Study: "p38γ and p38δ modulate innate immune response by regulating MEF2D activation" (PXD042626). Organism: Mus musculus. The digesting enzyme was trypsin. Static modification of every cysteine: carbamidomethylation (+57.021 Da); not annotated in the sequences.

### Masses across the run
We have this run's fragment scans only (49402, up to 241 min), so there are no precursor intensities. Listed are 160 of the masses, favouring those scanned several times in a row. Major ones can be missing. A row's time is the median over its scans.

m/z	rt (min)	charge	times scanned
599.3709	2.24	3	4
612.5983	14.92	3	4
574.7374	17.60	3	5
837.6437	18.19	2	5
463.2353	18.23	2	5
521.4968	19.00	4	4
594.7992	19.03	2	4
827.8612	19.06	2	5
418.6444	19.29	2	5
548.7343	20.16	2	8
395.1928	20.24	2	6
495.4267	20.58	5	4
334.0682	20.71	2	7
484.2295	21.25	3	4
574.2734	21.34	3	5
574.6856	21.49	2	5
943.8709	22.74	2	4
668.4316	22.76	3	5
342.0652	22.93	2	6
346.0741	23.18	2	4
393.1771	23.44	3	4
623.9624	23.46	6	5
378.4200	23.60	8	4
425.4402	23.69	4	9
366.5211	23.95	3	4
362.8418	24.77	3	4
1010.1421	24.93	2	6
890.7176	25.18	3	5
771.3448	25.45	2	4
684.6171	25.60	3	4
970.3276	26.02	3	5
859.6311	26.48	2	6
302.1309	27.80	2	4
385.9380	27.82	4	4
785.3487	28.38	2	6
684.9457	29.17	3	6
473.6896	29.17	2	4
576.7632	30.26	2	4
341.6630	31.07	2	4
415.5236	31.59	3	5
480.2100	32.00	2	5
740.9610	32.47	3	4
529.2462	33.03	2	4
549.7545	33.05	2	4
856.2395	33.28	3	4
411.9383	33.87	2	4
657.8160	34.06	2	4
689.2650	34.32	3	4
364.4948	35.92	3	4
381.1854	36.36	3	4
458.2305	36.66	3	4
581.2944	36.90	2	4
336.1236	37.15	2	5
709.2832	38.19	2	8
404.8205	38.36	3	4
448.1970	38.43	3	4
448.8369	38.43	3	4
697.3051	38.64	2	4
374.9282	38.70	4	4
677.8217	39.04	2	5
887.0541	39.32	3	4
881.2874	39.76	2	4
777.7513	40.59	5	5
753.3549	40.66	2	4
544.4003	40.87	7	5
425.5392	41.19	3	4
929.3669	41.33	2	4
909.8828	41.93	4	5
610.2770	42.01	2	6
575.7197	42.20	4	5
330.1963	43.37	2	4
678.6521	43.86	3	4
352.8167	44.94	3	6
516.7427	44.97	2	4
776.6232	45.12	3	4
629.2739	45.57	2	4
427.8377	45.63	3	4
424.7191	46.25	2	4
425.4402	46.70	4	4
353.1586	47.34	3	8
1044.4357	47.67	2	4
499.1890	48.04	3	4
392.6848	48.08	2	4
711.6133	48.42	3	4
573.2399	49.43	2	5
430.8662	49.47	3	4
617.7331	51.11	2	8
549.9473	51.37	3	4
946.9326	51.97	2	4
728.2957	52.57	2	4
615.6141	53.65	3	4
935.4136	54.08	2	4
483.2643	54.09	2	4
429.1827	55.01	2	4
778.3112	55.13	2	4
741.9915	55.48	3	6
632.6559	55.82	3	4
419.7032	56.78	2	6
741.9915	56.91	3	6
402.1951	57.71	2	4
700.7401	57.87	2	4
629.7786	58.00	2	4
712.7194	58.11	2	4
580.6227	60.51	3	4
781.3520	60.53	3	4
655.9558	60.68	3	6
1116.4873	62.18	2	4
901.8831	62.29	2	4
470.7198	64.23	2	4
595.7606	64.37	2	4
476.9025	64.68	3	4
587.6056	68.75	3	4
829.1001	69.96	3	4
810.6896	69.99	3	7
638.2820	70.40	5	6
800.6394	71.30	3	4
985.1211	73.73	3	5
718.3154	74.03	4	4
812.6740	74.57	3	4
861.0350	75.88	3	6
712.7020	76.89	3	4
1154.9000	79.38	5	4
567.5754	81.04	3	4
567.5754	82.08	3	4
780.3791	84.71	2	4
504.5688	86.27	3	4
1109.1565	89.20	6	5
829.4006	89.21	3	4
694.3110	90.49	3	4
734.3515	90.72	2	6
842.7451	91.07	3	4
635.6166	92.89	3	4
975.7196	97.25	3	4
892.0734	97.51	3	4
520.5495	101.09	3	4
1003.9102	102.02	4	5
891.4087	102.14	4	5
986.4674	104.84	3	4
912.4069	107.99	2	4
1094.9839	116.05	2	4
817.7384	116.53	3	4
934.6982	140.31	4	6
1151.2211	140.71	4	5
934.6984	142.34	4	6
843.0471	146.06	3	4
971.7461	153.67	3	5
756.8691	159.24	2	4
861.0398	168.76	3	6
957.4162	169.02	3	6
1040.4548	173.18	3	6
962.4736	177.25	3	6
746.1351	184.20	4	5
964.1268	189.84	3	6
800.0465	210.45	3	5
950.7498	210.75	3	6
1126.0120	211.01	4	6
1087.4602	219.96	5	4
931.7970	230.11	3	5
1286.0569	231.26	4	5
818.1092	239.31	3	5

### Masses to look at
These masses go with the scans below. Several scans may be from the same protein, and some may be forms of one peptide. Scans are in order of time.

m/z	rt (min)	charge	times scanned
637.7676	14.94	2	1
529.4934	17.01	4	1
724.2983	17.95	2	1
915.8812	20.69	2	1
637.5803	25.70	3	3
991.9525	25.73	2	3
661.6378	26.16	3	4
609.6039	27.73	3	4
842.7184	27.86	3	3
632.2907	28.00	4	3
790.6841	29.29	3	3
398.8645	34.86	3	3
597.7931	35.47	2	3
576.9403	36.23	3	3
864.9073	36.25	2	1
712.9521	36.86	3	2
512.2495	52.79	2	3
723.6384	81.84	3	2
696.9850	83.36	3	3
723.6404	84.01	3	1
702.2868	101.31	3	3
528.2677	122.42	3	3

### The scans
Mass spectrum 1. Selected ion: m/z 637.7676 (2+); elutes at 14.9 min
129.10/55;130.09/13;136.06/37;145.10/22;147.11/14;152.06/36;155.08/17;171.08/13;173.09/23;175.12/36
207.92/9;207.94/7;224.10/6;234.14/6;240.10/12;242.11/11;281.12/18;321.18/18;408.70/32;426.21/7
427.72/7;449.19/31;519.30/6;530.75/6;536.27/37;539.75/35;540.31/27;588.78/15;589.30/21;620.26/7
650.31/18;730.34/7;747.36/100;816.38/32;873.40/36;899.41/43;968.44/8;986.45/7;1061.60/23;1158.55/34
Suggested sequence: ATSTS(+79.97)PNSQSSK
Conf.: 98%
What each peak is:
147.11: y1+
234.14: y2+
321.18: y3+
536.27: y5+
650.31: y6+
747.36: y7+
173.09: b2+
129.10: y1-H2O+
130.09: y1-NH3+
730.34: y7-NH3+
816.38: y8-H3PO4+
408.70: y8-H3PO4++
155.08: b2-H2O+
242.11: b3-H2O+
145.10: a2+
588.78: precursor-H3PO4++

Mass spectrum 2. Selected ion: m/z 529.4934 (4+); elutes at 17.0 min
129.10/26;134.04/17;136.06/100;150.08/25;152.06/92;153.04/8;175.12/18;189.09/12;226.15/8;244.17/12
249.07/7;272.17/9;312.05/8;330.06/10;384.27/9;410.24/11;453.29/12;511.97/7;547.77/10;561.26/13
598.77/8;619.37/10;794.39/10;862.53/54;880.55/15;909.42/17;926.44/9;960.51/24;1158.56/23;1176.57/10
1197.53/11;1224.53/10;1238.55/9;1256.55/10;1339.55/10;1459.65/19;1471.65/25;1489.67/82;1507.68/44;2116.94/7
Suggested sequence: KRS(+79.97)VSHGSNHAQNAEEQR
Conf.: 35%
Other possibilities: KRSVS(+79.97)HGSNHAQNAEEQR (15%); KRSVSHGS(+79.97)NHAQNAEEQR (10%)
What each peak is, assuming the first:
175.12: y1+
561.26: y4+
598.77: y10++
1459.65: y13-H2O+
453.29: b4-H3PO4+
1224.53: b11-NH3+

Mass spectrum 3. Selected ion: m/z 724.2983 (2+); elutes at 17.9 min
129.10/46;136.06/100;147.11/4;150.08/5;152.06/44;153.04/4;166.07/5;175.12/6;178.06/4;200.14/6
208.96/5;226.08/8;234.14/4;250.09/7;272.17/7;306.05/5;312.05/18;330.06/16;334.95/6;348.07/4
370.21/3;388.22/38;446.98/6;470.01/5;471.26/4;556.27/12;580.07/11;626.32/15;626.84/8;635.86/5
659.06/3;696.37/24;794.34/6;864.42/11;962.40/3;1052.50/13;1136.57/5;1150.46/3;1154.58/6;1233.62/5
Suggested sequence: AKGSET(+79.97)PGAT(+79.97)PGSK
Conf.: 60%
Other possibilities: AKGS(+79.97)ETPGAT(+79.97)PGSK (30%)
What each peak is, assuming the first:
147.11: y1+
234.14: y2+
388.22: y4+
794.34: y8+
200.14: b2+
129.10: y1-H2O+
370.21: y4-H2O+
471.26: y5-H3PO4+
696.37: y8-H3PO4+
556.27: b6-H3PO4+
962.40: b10-H3PO4+

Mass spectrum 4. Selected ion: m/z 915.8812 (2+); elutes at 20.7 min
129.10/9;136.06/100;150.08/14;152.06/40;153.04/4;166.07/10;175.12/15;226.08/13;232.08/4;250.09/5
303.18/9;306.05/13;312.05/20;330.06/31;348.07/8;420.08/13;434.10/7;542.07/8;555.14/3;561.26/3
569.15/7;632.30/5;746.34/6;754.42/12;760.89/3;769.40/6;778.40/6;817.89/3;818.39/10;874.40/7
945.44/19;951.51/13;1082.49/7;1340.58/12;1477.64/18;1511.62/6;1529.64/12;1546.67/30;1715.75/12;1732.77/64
Suggested sequence: S(+79.97)VSHGSNHAQNAEEQR
Conf.: 55%
Other possibilities: SVS(+79.97)HGSNHAQNAEEQR (45%)
What each peak is, assuming the first:
175.12: y1+
303.18: y2+
561.26: y4+
632.30: y5+
746.34: y6+
874.40: y7+
945.44: y8+
1082.49: y9+
1340.58: y12+
1477.64: y13+
1546.67: y14-H2O+

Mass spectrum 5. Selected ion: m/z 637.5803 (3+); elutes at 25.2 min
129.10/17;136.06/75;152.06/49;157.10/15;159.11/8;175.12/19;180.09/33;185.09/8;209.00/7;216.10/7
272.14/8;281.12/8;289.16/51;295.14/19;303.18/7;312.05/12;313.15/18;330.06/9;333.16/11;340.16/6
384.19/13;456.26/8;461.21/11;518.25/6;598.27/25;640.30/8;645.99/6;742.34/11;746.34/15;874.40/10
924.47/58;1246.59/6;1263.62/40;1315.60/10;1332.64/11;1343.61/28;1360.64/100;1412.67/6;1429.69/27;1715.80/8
Suggested sequence: S(+79.97)VS(+79.97)HGSNHAQNAEEQR
Conf.: 40%
Other possibilities: S(+79.97)VSHGS(+79.97)NHAQNAEEQR (25%); SVS(+79.97)HGS(+79.97)NHAQNAEEQR (25%)
What each peak is, assuming the first:
175.12: y1+
303.18: y2+
746.34: y6+
874.40: y7+

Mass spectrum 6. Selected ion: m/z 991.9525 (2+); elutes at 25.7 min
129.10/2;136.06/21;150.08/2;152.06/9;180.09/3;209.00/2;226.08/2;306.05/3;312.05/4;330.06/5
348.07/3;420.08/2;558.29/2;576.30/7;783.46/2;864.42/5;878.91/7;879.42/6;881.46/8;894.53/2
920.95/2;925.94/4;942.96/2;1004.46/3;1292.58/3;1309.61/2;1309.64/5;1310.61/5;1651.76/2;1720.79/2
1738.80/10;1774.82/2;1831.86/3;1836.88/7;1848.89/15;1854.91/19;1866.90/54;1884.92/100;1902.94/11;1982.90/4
Suggested sequence: RVQRPEDAS(+79.97)GGSSPSGTSK
Conf.: 40%
Other possibilities: RVQRPEDASGGSS(+79.97)PSGTSK (40%); RVQRPEDASGGS(+79.97)SPSGTSK (5%)
What each peak is, assuming the first:
576.30: y6+
864.42: y10+
881.46: b7+
129.10: y1-H2O+
558.29: y6-H2O+
1004.46: y12-H3PO4+
1309.64: b13-H3PO4+
1651.76: b17-H3PO4+
1738.80: b18-H3PO4+
942.96: precursor-H3PO4++
1982.90: precursor+

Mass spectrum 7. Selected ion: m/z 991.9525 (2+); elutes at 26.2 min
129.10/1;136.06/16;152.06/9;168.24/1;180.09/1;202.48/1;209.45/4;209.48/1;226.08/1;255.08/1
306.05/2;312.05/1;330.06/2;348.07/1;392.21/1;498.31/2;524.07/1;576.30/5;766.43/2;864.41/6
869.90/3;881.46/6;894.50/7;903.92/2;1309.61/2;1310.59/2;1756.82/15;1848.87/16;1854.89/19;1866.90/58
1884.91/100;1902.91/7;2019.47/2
Suggested sequence: RVQRPEDAS(+79.97)GGSSPSGTSK
Conf.: 60%
Other possibilities: RVQRPEDASGGSS(+79.97)PSGTSK (20%); RVQRPEDASGGS(+79.97)SPSGTSK (5%)
What each peak is, assuming the first:
392.21: y4+
576.30: y6+
864.41: y10+
766.43: b6+
881.46: b7+
129.10: y1-H2O+
1309.61: b13-H3PO4+
869.90: b18-H3PO4++

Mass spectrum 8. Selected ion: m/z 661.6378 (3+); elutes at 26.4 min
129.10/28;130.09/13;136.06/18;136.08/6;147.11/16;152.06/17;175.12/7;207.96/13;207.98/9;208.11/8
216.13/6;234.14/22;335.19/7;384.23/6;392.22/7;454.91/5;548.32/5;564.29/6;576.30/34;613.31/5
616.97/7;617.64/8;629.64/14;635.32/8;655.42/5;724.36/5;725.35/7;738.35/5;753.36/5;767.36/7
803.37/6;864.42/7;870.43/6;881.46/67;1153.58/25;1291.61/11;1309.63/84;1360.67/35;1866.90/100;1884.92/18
Suggested sequence: RVQRPEDASGGSS(+79.97)PSGTSK
Conf.: 50%
Other possibilities: RVQRPEDAS(+79.97)GGSSPSGTSK (30%); RVQRPEDASGGS(+79.97)SPSGTSK (10%)
What each peak is, assuming the first:
147.11: y1+
234.14: y2+
335.19: y3+
392.22: y4+
576.30: y6+
384.23: b3+
881.46: b7+
1153.58: b11+
129.10: y1-H2O+
130.09: y1-NH3+
216.13: y2-H2O+
864.42: b7-NH3+
1309.63: b13-H3PO4+

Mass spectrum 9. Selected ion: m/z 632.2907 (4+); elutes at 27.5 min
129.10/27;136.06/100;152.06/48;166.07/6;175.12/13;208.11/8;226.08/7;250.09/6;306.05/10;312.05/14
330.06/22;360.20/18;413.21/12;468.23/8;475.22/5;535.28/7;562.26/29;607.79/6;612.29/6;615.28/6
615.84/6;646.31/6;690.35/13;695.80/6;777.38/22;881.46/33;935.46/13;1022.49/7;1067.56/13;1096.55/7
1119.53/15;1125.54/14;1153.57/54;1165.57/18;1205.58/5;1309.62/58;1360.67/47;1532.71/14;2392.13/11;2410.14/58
Suggested sequence: RVQRPEDASGGSS(+79.97)PSGTSKSDANR
Conf.: 80%
Other possibilities: RVQRPEDASGGS(+79.97)SPSGTSKSDANR (15%)
What each peak is, assuming the first:
175.12: y1+
360.20: y3+
475.22: y4+
562.26: y5+
690.35: y6+
777.38: y7+
935.46: y9+
468.23: y9++
1022.49: y10+
1119.53: y11+
881.46: b7+
1096.55: b10+
1153.57: b11+
612.29: b12-NH3++
1309.62: b13-H3PO4+
695.80: b13-NH3++
607.79: precursor-H3PO4++++

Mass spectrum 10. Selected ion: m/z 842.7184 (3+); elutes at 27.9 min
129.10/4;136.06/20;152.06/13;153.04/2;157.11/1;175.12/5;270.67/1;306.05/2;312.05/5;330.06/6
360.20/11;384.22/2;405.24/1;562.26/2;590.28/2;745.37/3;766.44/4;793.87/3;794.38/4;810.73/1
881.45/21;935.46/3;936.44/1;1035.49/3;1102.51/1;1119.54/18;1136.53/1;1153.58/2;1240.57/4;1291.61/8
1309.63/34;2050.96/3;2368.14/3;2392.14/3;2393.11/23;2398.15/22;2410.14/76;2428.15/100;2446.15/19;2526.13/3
Suggested sequence: RVQRPEDASGGSS(+79.97)PSGTSKSDANR
Conf.: 80%
Other possibilities: RVQRPEDASGGS(+79.97)SPSGTSKSDANR (5%)
What each peak is, assuming the first:
175.12: y1+
360.20: y3+
562.26: y5+
935.46: y9+
1119.54: y11+
270.67: b4++
766.44: b6+
881.45: b7+
1153.58: b11+
157.11: y1-H2O+
1102.51: y11-NH3+
1136.53: y23-H3PO4++
1309.63: b13-H3PO4+

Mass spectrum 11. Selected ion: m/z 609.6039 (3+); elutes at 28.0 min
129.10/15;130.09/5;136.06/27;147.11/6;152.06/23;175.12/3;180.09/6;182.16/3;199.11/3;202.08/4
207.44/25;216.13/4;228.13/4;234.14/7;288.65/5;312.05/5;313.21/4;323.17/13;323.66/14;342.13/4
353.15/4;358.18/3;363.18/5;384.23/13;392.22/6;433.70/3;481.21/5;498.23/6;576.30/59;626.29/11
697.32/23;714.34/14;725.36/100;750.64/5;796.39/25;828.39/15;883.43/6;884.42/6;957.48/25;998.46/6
Suggested sequence: VQRPEDASGGSS(+79.97)PSGTSK
Conf.: 70%
Other possibilities: VQRPEDASGGS(+79.97)SPSGTSK (25%)
What each peak is, assuming the first:
147.11: y1+
234.14: y2+
392.22: y4+
576.30: y6+
288.65: y6++
228.13: b2+
384.23: b3+
725.36: b6+
363.18: b6++
796.39: b7+
883.43: b8+
129.10: y1-H2O+
130.09: y1-NH3+
216.13: y2-H2O+
323.17: y7-H3PO4++
433.70: b8-NH3++
202.08: internal SGG
342.13: internal PED
498.23: internal RPED

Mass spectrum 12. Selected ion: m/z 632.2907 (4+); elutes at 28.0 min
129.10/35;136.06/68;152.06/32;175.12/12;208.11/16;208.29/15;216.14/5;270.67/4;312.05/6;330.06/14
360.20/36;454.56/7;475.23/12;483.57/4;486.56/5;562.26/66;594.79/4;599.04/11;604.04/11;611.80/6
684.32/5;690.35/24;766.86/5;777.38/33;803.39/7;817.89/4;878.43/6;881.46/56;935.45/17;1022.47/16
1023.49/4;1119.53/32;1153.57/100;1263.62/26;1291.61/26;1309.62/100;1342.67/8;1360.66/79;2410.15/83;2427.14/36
Suggested sequence: RVQRPEDASGGSS(+79.97)PSGTSKSDANR
Conf.: 60%
Other possibilities: RVQRPEDAS(+79.97)GGSSPSGTSKSDANR (20%); RVQRPEDASGGS(+79.97)SPSGTSKSDANR (15%)
What each peak is, assuming the first:
175.12: y1+
360.20: y3+
475.23: y4+
562.26: y5+
690.35: y6+
777.38: y7+
878.43: y8+
935.45: y9+
1022.47: y10+
1119.53: y11+
270.67: b4++
881.46: b7+
1153.57: b11+
594.79: y12-H3PO4++
611.80: b12-H2O++
1309.62: b13-H3PO4+
216.14: internal SK

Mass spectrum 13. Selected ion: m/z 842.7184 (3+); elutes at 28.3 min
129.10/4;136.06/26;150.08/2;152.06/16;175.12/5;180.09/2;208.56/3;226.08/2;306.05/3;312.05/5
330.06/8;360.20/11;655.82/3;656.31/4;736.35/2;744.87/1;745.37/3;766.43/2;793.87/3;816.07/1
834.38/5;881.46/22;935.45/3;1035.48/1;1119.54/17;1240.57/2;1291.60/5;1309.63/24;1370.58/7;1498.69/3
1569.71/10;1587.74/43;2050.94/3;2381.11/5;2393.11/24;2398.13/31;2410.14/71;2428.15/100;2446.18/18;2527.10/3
Suggested sequence: RVQRPEDASGGSS(+79.97)PSGTSKSDANR
Conf.: 75%
Other possibilities: RVQRPEDASGGS(+79.97)SPSGTSKSDANR (5%)
What each peak is, assuming the first:
175.12: y1+
360.20: y3+
935.45: y9+
1119.54: y11+
766.43: b6+
881.46: b7+
1309.63: b13-H3PO4+

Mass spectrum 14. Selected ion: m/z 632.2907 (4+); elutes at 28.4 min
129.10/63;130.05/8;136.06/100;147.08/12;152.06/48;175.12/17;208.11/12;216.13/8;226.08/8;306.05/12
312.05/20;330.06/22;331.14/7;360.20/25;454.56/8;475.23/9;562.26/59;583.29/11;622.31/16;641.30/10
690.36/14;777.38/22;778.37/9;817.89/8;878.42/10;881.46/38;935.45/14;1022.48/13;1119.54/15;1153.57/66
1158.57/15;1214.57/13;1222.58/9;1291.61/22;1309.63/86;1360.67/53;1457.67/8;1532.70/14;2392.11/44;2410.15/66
Suggested sequence: RVQRPEDASGGSS(+79.97)PSGTSKSDANR
Conf.: 75%
Other possibilities: RVQRPEDASGGS(+79.97)SPSGTSKSDANR (15%); RVQRPEDAS(+79.97)GGSSPSGTSKSDANR (10%)
What each peak is, assuming the first:
175.12: y1+
360.20: y3+
475.23: y4+
562.26: y5+
690.36: y6+
777.38: y7+
878.42: y8+
935.45: y9+
1022.48: y10+
1119.54: y11+
881.46: b7+
1153.57: b11+
1222.58: b12-H2O+
1309.63: b13-H3PO4+

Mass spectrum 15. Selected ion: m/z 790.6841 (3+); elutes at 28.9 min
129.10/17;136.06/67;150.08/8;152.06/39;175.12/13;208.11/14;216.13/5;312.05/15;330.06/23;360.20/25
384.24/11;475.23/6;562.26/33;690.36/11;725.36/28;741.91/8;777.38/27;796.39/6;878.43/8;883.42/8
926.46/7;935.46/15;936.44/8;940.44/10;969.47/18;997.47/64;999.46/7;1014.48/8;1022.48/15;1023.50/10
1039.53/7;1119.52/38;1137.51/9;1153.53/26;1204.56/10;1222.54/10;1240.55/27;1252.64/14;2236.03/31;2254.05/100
Suggested sequence: VQRPEDASGGSS(+79.97)PSGTSKSDANR
Conf.: 90%
Other possibilities: VQRPEDASGGS(+79.97)SPSGTSKSDANR (10%)
What each peak is, assuming the first:
175.12: y1+
360.20: y3+
475.23: y4+
562.26: y5+
690.36: y6+
777.38: y7+
878.43: y8+
935.46: y9+
1022.48: y10+
384.24: b3+
725.36: b6+
796.39: b7+
883.42: b8+
940.44: b9+
997.47: b10+
1153.53: b12-H3PO4+
969.47: a10+
216.13: internal SK

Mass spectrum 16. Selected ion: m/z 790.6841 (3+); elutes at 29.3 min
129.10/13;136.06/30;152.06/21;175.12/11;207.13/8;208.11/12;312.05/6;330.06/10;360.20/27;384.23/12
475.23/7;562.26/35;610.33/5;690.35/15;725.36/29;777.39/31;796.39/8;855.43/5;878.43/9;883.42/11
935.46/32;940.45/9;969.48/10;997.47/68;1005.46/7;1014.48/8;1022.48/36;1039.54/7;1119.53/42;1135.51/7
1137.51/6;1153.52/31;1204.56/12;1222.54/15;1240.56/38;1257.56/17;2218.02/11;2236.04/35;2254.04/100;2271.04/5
Same precursor as scan 15 and at about the same time. Shared peaks include scan 15's y3+, y4+, y5+, y6+, y7+, y8+, y9+ and y10+.
Suggested sequence: VQRPEDASGGSS(+79.97)PSGTSKSDANR
Conf.: 85%
Other possibilities: VQRPEDASGGS(+79.97)SPSGTSKSDANR (15%)
What each peak is, assuming the first:
175.12: y1+
360.20: y3+
475.23: y4+
562.26: y5+
690.35: y6+
777.39: y7+
878.43: y8+
935.46: y9+
1022.48: y10+
1119.53: y11+
384.23: b3+
610.33: b5+
725.36: b6+
796.39: b7+
883.42: b8+
940.45: b9+
997.47: b10+
1005.46: y10-NH3+
1153.52: b12-H3PO4+
855.43: a8+
969.48: a10+

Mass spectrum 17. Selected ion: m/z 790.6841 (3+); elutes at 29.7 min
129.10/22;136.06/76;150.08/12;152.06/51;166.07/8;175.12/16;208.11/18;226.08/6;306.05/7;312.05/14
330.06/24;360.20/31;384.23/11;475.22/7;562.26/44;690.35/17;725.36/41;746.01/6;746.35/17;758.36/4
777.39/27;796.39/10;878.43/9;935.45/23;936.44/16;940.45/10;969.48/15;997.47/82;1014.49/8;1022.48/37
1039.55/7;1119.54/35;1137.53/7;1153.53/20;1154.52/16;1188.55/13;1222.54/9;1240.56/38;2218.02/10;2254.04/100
Same precursor as scan 15. Recurring here: that scan's y3+, y4+, y5+, y6+, y7+, y8+, y9+ and y10+.
Suggested sequence: VQRPEDASGGSS(+79.97)PSGTSKSDANR
Conf.: 90%
Other possibilities: VQRPEDASGGS(+79.97)SPSGTSKSDANR (5%)
What each peak is, assuming the first:
175.12: y1+
360.20: y3+
475.22: y4+
562.26: y5+
690.35: y6+
777.39: y7+
878.43: y8+
935.45: y9+
1022.48: y10+
1119.54: y11+
384.23: b3+
725.36: b6+
796.39: b7+
940.45: b9+
997.47: b10+
1188.55: y12-H3PO4+
1153.53: b12-H3PO4+

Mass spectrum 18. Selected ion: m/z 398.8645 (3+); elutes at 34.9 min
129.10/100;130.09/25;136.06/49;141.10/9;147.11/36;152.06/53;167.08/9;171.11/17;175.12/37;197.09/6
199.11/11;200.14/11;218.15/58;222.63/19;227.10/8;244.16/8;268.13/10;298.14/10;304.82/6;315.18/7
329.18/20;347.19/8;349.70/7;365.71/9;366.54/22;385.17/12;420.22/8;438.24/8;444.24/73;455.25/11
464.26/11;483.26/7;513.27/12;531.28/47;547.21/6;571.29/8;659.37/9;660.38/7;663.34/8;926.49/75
Suggested sequence: TPS(+79.97)VAKSPEAK
Conf.: 65%
Other possibilities: T(+79.97)PSVAKSPEAK (30%)
What each peak is, assuming the first:
147.11: y1+
218.15: y2+
347.19: y3+
444.24: y4+
222.63: y4++
531.28: y5+
659.37: y6+
365.71: y7++
199.11: b2+
129.10: y1-H2O+
130.09: y1-NH3+
200.14: y2-H2O+
329.18: y3-H2O+
513.27: y5-H2O+
268.13: b3-H3PO4+
438.24: b5-H3PO4+
171.11: a2+
227.10: internal PE
298.14: internal PEA
385.17: internal SPEA

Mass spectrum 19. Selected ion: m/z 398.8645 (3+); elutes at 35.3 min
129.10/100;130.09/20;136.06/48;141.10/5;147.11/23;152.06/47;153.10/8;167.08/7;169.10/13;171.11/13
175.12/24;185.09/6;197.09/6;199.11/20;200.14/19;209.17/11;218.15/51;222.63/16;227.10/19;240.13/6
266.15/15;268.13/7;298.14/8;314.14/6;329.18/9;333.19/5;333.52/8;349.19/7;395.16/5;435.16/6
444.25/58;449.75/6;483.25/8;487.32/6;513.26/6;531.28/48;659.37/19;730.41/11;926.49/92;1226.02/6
Suggested sequence: TPS(+79.97)VAKSPEAK
Conf.: 98%
What each peak is:
147.11: y1+
218.15: y2+
444.25: y4+
222.63: y4++
531.28: y5+
659.37: y6+
730.41: y7+
199.11: b2+
129.10: y1-H2O+
130.09: y1-NH3+
200.14: y2-H2O+
329.18: y3-H2O+
513.26: y5-H2O+
449.75: y9-H3PO4++
268.13: b3-H3PO4+
171.11: a2+
298.14: internal PEA
314.14: internal SPE
435.16: internal PS(+79.97)VA

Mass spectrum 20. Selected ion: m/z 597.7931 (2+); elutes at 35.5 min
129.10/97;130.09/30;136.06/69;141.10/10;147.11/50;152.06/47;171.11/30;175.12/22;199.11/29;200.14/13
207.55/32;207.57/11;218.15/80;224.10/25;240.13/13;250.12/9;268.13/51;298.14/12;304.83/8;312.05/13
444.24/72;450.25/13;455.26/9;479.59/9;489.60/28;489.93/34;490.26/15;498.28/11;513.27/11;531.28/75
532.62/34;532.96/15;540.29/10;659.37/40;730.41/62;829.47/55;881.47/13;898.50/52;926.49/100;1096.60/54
Same neutral mass as scan 19, in a different charge state and at about the same time. The peaks in common include that scan's b2+, y1+, y2+, y4+, y5+, y6+ and y7+.
Suggested sequence: TPS(+79.97)VAKSPEAK
Conf.: 99%
What each peak is:
147.11: y1+
218.15: y2+
444.24: y4+
531.28: y5+
659.37: y6+
730.41: y7+
829.47: y8+
199.11: b2+
129.10: y1-H2O+
130.09: y1-NH3+
200.14: y2-H2O+
513.27: y5-H2O+
898.50: y9-H3PO4+
498.28: y10-H3PO4++
268.13: b3-H3PO4+
171.11: a2+
298.14: internal PEA

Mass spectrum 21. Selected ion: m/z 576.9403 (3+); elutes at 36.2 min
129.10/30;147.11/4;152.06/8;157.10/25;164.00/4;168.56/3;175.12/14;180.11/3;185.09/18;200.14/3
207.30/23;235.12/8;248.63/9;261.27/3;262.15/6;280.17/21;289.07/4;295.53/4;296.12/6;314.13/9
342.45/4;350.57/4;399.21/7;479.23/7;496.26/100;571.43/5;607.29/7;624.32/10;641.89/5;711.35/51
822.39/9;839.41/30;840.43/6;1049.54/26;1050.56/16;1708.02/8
Suggested sequence: SPEAKS(+79.97)PLQSQPHSR
Conf.: 98%
What each peak is:
175.12: y1+
262.15: y2+
399.21: y3+
496.26: y4+
248.63: y4++
624.32: y5+
711.35: y6+
839.41: y7+
1049.54: y9+
185.09: b2+
314.13: b3+
479.23: y4-NH3+
607.29: y5-NH3+
822.39: y7-NH3+
296.12: b3-H2O+
157.10: a2+
200.14: internal AK
235.12: internal PH

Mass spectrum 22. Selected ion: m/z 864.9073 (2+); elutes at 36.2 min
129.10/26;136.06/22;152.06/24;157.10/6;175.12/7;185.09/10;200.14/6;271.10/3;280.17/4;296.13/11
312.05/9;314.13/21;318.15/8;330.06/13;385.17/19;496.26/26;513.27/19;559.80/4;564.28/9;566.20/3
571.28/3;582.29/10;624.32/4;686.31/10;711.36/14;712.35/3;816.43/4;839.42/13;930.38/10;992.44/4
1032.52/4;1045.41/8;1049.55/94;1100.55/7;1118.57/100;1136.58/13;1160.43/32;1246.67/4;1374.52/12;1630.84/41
The same neutral mass as scan 21, in a different charge state and at about the same time. The peaks in common include scan 21's b2+, b3+, y1+, y4+, y5+, y6+, y7+ and y9+.
Suggested sequence: SPEAKS(+79.97)PLQSQPHSR
Conf.: 99%
What each peak is:
175.12: y1+
496.26: y4+
624.32: y5+
711.36: y6+
839.42: y7+
1049.55: y9+
185.09: b2+
314.13: b3+
385.17: b4+
513.27: b5+
1032.52: y9-NH3+
1118.57: y10-H3PO4+
559.80: y10-H3PO4++
1246.67: y11-H3PO4+
296.13: b3-H2O+
582.29: b6-H3PO4+
157.10: a2+
200.14: internal AK

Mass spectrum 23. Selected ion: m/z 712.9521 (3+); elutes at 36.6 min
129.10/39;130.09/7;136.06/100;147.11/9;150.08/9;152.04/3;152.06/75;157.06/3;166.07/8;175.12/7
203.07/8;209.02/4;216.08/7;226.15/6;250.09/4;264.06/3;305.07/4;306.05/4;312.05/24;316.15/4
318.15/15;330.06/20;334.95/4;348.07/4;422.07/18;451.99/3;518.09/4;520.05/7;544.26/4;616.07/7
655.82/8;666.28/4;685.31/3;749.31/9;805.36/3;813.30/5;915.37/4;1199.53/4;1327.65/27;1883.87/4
Suggested sequence: SDANRAS(+79.97)SGGGGGGLM(+15.99)EEM(+15.99)NK
Conf.: 45%
Other possibilities: SDANRASS(+79.97)GGGGGGLM(+15.99)EEM(+15.99)NK (40%)
What each peak is, assuming the first:
147.11: y1+
666.28: y5+
813.30: y6+
203.07: b2+
129.10: y1-H2O+
130.09: y1-NH3+
749.31: y6-CH4SO+

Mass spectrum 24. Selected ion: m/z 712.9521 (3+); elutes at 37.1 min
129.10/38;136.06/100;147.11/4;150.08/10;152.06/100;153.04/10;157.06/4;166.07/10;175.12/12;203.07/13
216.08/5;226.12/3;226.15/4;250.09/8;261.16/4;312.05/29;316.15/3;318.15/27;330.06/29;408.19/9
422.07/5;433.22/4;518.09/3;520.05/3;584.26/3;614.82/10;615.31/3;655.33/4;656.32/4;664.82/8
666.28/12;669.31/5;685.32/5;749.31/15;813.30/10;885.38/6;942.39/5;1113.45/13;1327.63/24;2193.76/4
Suggested sequence: SDANRAS(+79.97)SGGGGGGLM(+15.99)EEM(+15.99)NK
Conf.: 45%
Other possibilities: SDANRASS(+79.97)GGGGGGLM(+15.99)EEM(+15.99)NK (45%)
What each peak is, assuming the first:
147.11: y1+
261.16: y2+
408.19: y3+
666.28: y5+
813.30: y6+
203.07: b2+
129.10: y1-H2O+
749.31: y6-CH4SO+
885.38: b10-H3PO4+
942.39: b11-H3PO4+
1113.45: b14-H3PO4+

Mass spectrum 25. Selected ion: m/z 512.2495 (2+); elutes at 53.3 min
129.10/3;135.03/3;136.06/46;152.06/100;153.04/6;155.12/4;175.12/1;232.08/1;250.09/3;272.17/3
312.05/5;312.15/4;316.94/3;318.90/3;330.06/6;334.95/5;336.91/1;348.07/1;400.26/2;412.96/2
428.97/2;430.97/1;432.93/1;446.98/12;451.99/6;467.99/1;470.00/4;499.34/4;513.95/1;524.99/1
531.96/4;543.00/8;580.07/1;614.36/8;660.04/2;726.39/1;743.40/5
Suggested sequence: S(+79.97)LEDVKPR
Conf.: 90%
What each peak is:
175.12: y1+
272.17: y2+
400.26: y3+
499.34: y4+
614.36: y5+
743.40: y6+
312.15: b3-H3PO4+

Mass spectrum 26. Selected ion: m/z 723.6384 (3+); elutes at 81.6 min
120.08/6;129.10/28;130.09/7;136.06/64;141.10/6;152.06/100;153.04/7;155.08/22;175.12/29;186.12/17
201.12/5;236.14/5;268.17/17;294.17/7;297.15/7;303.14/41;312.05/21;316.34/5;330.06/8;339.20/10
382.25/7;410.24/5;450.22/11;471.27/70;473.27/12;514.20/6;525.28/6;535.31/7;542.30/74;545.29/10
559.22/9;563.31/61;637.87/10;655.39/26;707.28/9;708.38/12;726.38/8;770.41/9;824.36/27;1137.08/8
Suggested sequence: RHSS(+79.97)LPTES(+79.97)DEDIAPAQR
Conf.: 35%
Other possibilities: RHS(+79.97)SLPTES(+79.97)DEDIAPAQR (20%); RHSS(+79.97)LPT(+79.97)ESDEDIAPAQR (15%); RHS(+79.97)SLPT(+79.97)ESDEDIAPAQR (15%)
What each peak is, assuming the first:
175.12: y1+
471.27: y4+
236.14: y4++
542.30: y5+
655.39: y6+
770.41: y7+
294.17: b2+
525.28: y5-NH3+
450.22: b4-H3PO4+
563.31: b5-H3PO4+
297.15: internal PAQ

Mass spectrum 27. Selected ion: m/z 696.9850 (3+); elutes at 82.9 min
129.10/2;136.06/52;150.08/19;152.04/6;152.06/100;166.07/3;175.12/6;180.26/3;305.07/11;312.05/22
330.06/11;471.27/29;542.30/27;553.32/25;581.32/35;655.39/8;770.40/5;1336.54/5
Suggested sequence: RHSSLPTES(+79.97)DEDIAPAQR
Conf.: 60%
Other possibilities: RHSSLPT(+79.97)ESDEDIAPAQR (25%)
What each peak is, assuming the first:
175.12: y1+
471.27: y4+
542.30: y5+
655.39: y6+
770.40: y7+
581.32: b5+
553.32: a5+

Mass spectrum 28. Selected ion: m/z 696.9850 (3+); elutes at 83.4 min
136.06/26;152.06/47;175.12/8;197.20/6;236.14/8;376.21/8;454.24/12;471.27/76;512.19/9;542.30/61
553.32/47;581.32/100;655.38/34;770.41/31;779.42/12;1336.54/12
Suggested sequence: RHSSLPTES(+79.97)DEDIAPAQR
Conf.: 85%
Other possibilities: RHSSLPT(+79.97)ESDEDIAPAQR (5%)
What each peak is, assuming the first:
175.12: y1+
471.27: y4+
236.14: y4++
542.30: y5+
655.38: y6+
770.41: y7+
581.32: b5+
779.42: b7+
454.24: y4-NH3+
553.32: a5+

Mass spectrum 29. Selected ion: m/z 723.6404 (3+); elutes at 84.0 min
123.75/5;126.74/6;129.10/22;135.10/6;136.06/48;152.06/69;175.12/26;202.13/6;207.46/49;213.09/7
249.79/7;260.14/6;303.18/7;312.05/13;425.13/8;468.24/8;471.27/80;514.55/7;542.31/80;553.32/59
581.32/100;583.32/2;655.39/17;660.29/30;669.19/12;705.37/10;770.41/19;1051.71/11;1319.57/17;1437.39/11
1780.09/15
Against scan 28, the neutral mass is about 79.97 Da heavier. Shared peaks include that scan's b5+, y1+, y4+, y5+, y6+ and y7+.
Suggested sequence: RHSSLPT(+79.97)ES(+79.97)DEDIAPAQR
Conf.: 85%
What each peak is:
175.12: y1+
303.18: y2+
471.27: y4+
542.31: y5+
655.39: y6+
770.41: y7+
468.24: b4+
581.32: b5+
553.32: a5+

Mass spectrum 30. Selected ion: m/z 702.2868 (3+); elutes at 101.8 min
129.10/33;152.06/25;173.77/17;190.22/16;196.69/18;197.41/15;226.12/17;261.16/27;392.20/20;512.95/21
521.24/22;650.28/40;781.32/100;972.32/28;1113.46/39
Suggested sequence: S(+79.97)DANRASSGGGGGGLMEEMNK
Conf.: 40%
Other possibilities: SDANRAS(+79.97)SGGGGGGLMEEMNK (25%); SDANRASS(+79.97)GGGGGGLMEEMNK (25%)
What each peak is, assuming the first:
261.16: y2+
392.20: y3+
521.24: y4+
650.28: y5+
781.32: y6+
129.10: y1-H2O+
1113.46: b14-H3PO4+

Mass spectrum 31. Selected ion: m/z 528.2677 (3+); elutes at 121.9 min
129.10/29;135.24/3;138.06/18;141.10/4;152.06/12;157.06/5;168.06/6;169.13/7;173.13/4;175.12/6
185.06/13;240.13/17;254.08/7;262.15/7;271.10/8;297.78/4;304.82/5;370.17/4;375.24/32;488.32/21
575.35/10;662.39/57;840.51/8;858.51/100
Suggested sequence: SNS(+79.97)VEKPVSSLLSR
Conf.: 85%
Other possibilities: S(+79.97)NSVEKPVSSLLSR (10%)
What each peak is, assuming the first:
175.12: y1+
262.15: y2+
375.24: y3+
488.32: y4+
575.35: y5+
662.39: y6+
858.51: y8+
840.51: y8-H2O+
185.06: b2-NH3+
271.10: b3-H3PO4+
370.17: b4-H3PO4+

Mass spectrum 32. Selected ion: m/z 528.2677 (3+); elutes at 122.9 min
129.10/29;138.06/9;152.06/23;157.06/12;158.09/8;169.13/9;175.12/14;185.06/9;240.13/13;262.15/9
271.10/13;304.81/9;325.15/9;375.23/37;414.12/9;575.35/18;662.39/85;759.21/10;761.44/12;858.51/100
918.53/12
The same precursor as scan 31. Shared peaks include scan 31's y1+, y2+, y3+, y5+, y6+ and y8+.
Suggested sequence: SNS(+79.97)VEKPVSSLLSR
Conf.: 65%
Other possibilities: S(+79.97)NSVEKPVSSLLSR (30%)
What each peak is, assuming the first:
175.12: y1+
262.15: y2+
375.23: y3+
575.35: y5+
662.39: y6+
761.44: y7+
858.51: y8+
158.09: y1-NH3+
185.06: b2-NH3+
271.10: b3-H3PO4+

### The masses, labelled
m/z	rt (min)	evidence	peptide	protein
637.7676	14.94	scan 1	ATSTS(+79.97)PNSQSSK	Prrc2c
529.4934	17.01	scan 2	KRS(+79.97)VSHGSNHAQNAEEQR (only a guess)	Prrc2c, if the peptide is right
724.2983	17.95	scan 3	AKGSET(+79.97)PGAT(+79.97)PGSK (site uncertain)	Sf3b1
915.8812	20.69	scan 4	S(+79.97)VSHGSNHAQNAEEQR (site uncertain)	Prrc2c
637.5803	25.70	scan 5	S(+79.97)VS(+79.97)HGSNHAQNAEEQR (site uncertain)	Prrc2c
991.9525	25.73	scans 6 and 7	RVQRPEDAS(+79.97)GGSSPSGTSK (site uncertain)	Evl
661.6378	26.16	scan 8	RVQRPEDASGGSS(+79.97)PSGTSK (site uncertain)	Evl
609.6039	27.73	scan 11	VQRPEDASGGSS(+79.97)PSGTSK (site uncertain)	Evl
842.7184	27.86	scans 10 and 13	RVQRPEDASGGSS(+79.97)PSGTSKSDANR (site uncertain)	Evl
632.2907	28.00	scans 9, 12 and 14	RVQRPEDASGGSS(+79.97)PSGTSKSDANR (site uncertain)	Evl
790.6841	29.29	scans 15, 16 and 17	VQRPEDASGGSS(+79.97)PSGTSKSDANR (site uncertain)	Evl
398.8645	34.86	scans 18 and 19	TPS(+79.97)VAKSPEAK	Evl
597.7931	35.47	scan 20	TPS(+79.97)VAKSPEAK	Evl
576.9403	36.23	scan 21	SPEAKS(+79.97)PLQSQPHSR	Evl
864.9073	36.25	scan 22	SPEAKS(+79.97)PLQSQPHSR	Evl
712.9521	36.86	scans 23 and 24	SDANRAS(+79.97)SGGGGGGLM(+15.99)EEM(+15.99)NK (site uncertain)	Evl
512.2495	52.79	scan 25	S(+79.97)LEDVKPR	Prrc2c
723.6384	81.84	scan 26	RHSS(+79.97)LPTES(+79.97)DEDIAPAQR (site uncertain)	Ap3d1
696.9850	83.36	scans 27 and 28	RHSSLPTES(+79.97)DEDIAPAQR (site uncertain)	Ap3d1
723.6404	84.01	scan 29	RHSSLPT(+79.97)ES(+79.97)DEDIAPAQR	Ap3d1
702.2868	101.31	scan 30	S(+79.97)DANRASSGGGGGGLMEEMNK (site uncertain)	Evl
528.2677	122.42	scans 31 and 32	SNS(+79.97)VEKPVSSLLSR (site uncertain)	Evl

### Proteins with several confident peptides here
- Scans 1, 4, 5 and 25: 3 peptides of Protein PRRC2C (Prrc2c, Q3TLH4). These scans cover residues 853-860, 899-914 and 2642-2653 of its 2846 residues. Scan 2 may belong here too.
- Scans 6, 7, 8, 9, 10, 11, 12, 13, 14, 15, 16, 17, 18, 19, 20, 21, 22, 23, 24, 30, 31 and 32: 8 peptides of Ena/VASP-like protein (Evl, P70429). These scans cover residues 232-271 and 327-361 of its 414 residues.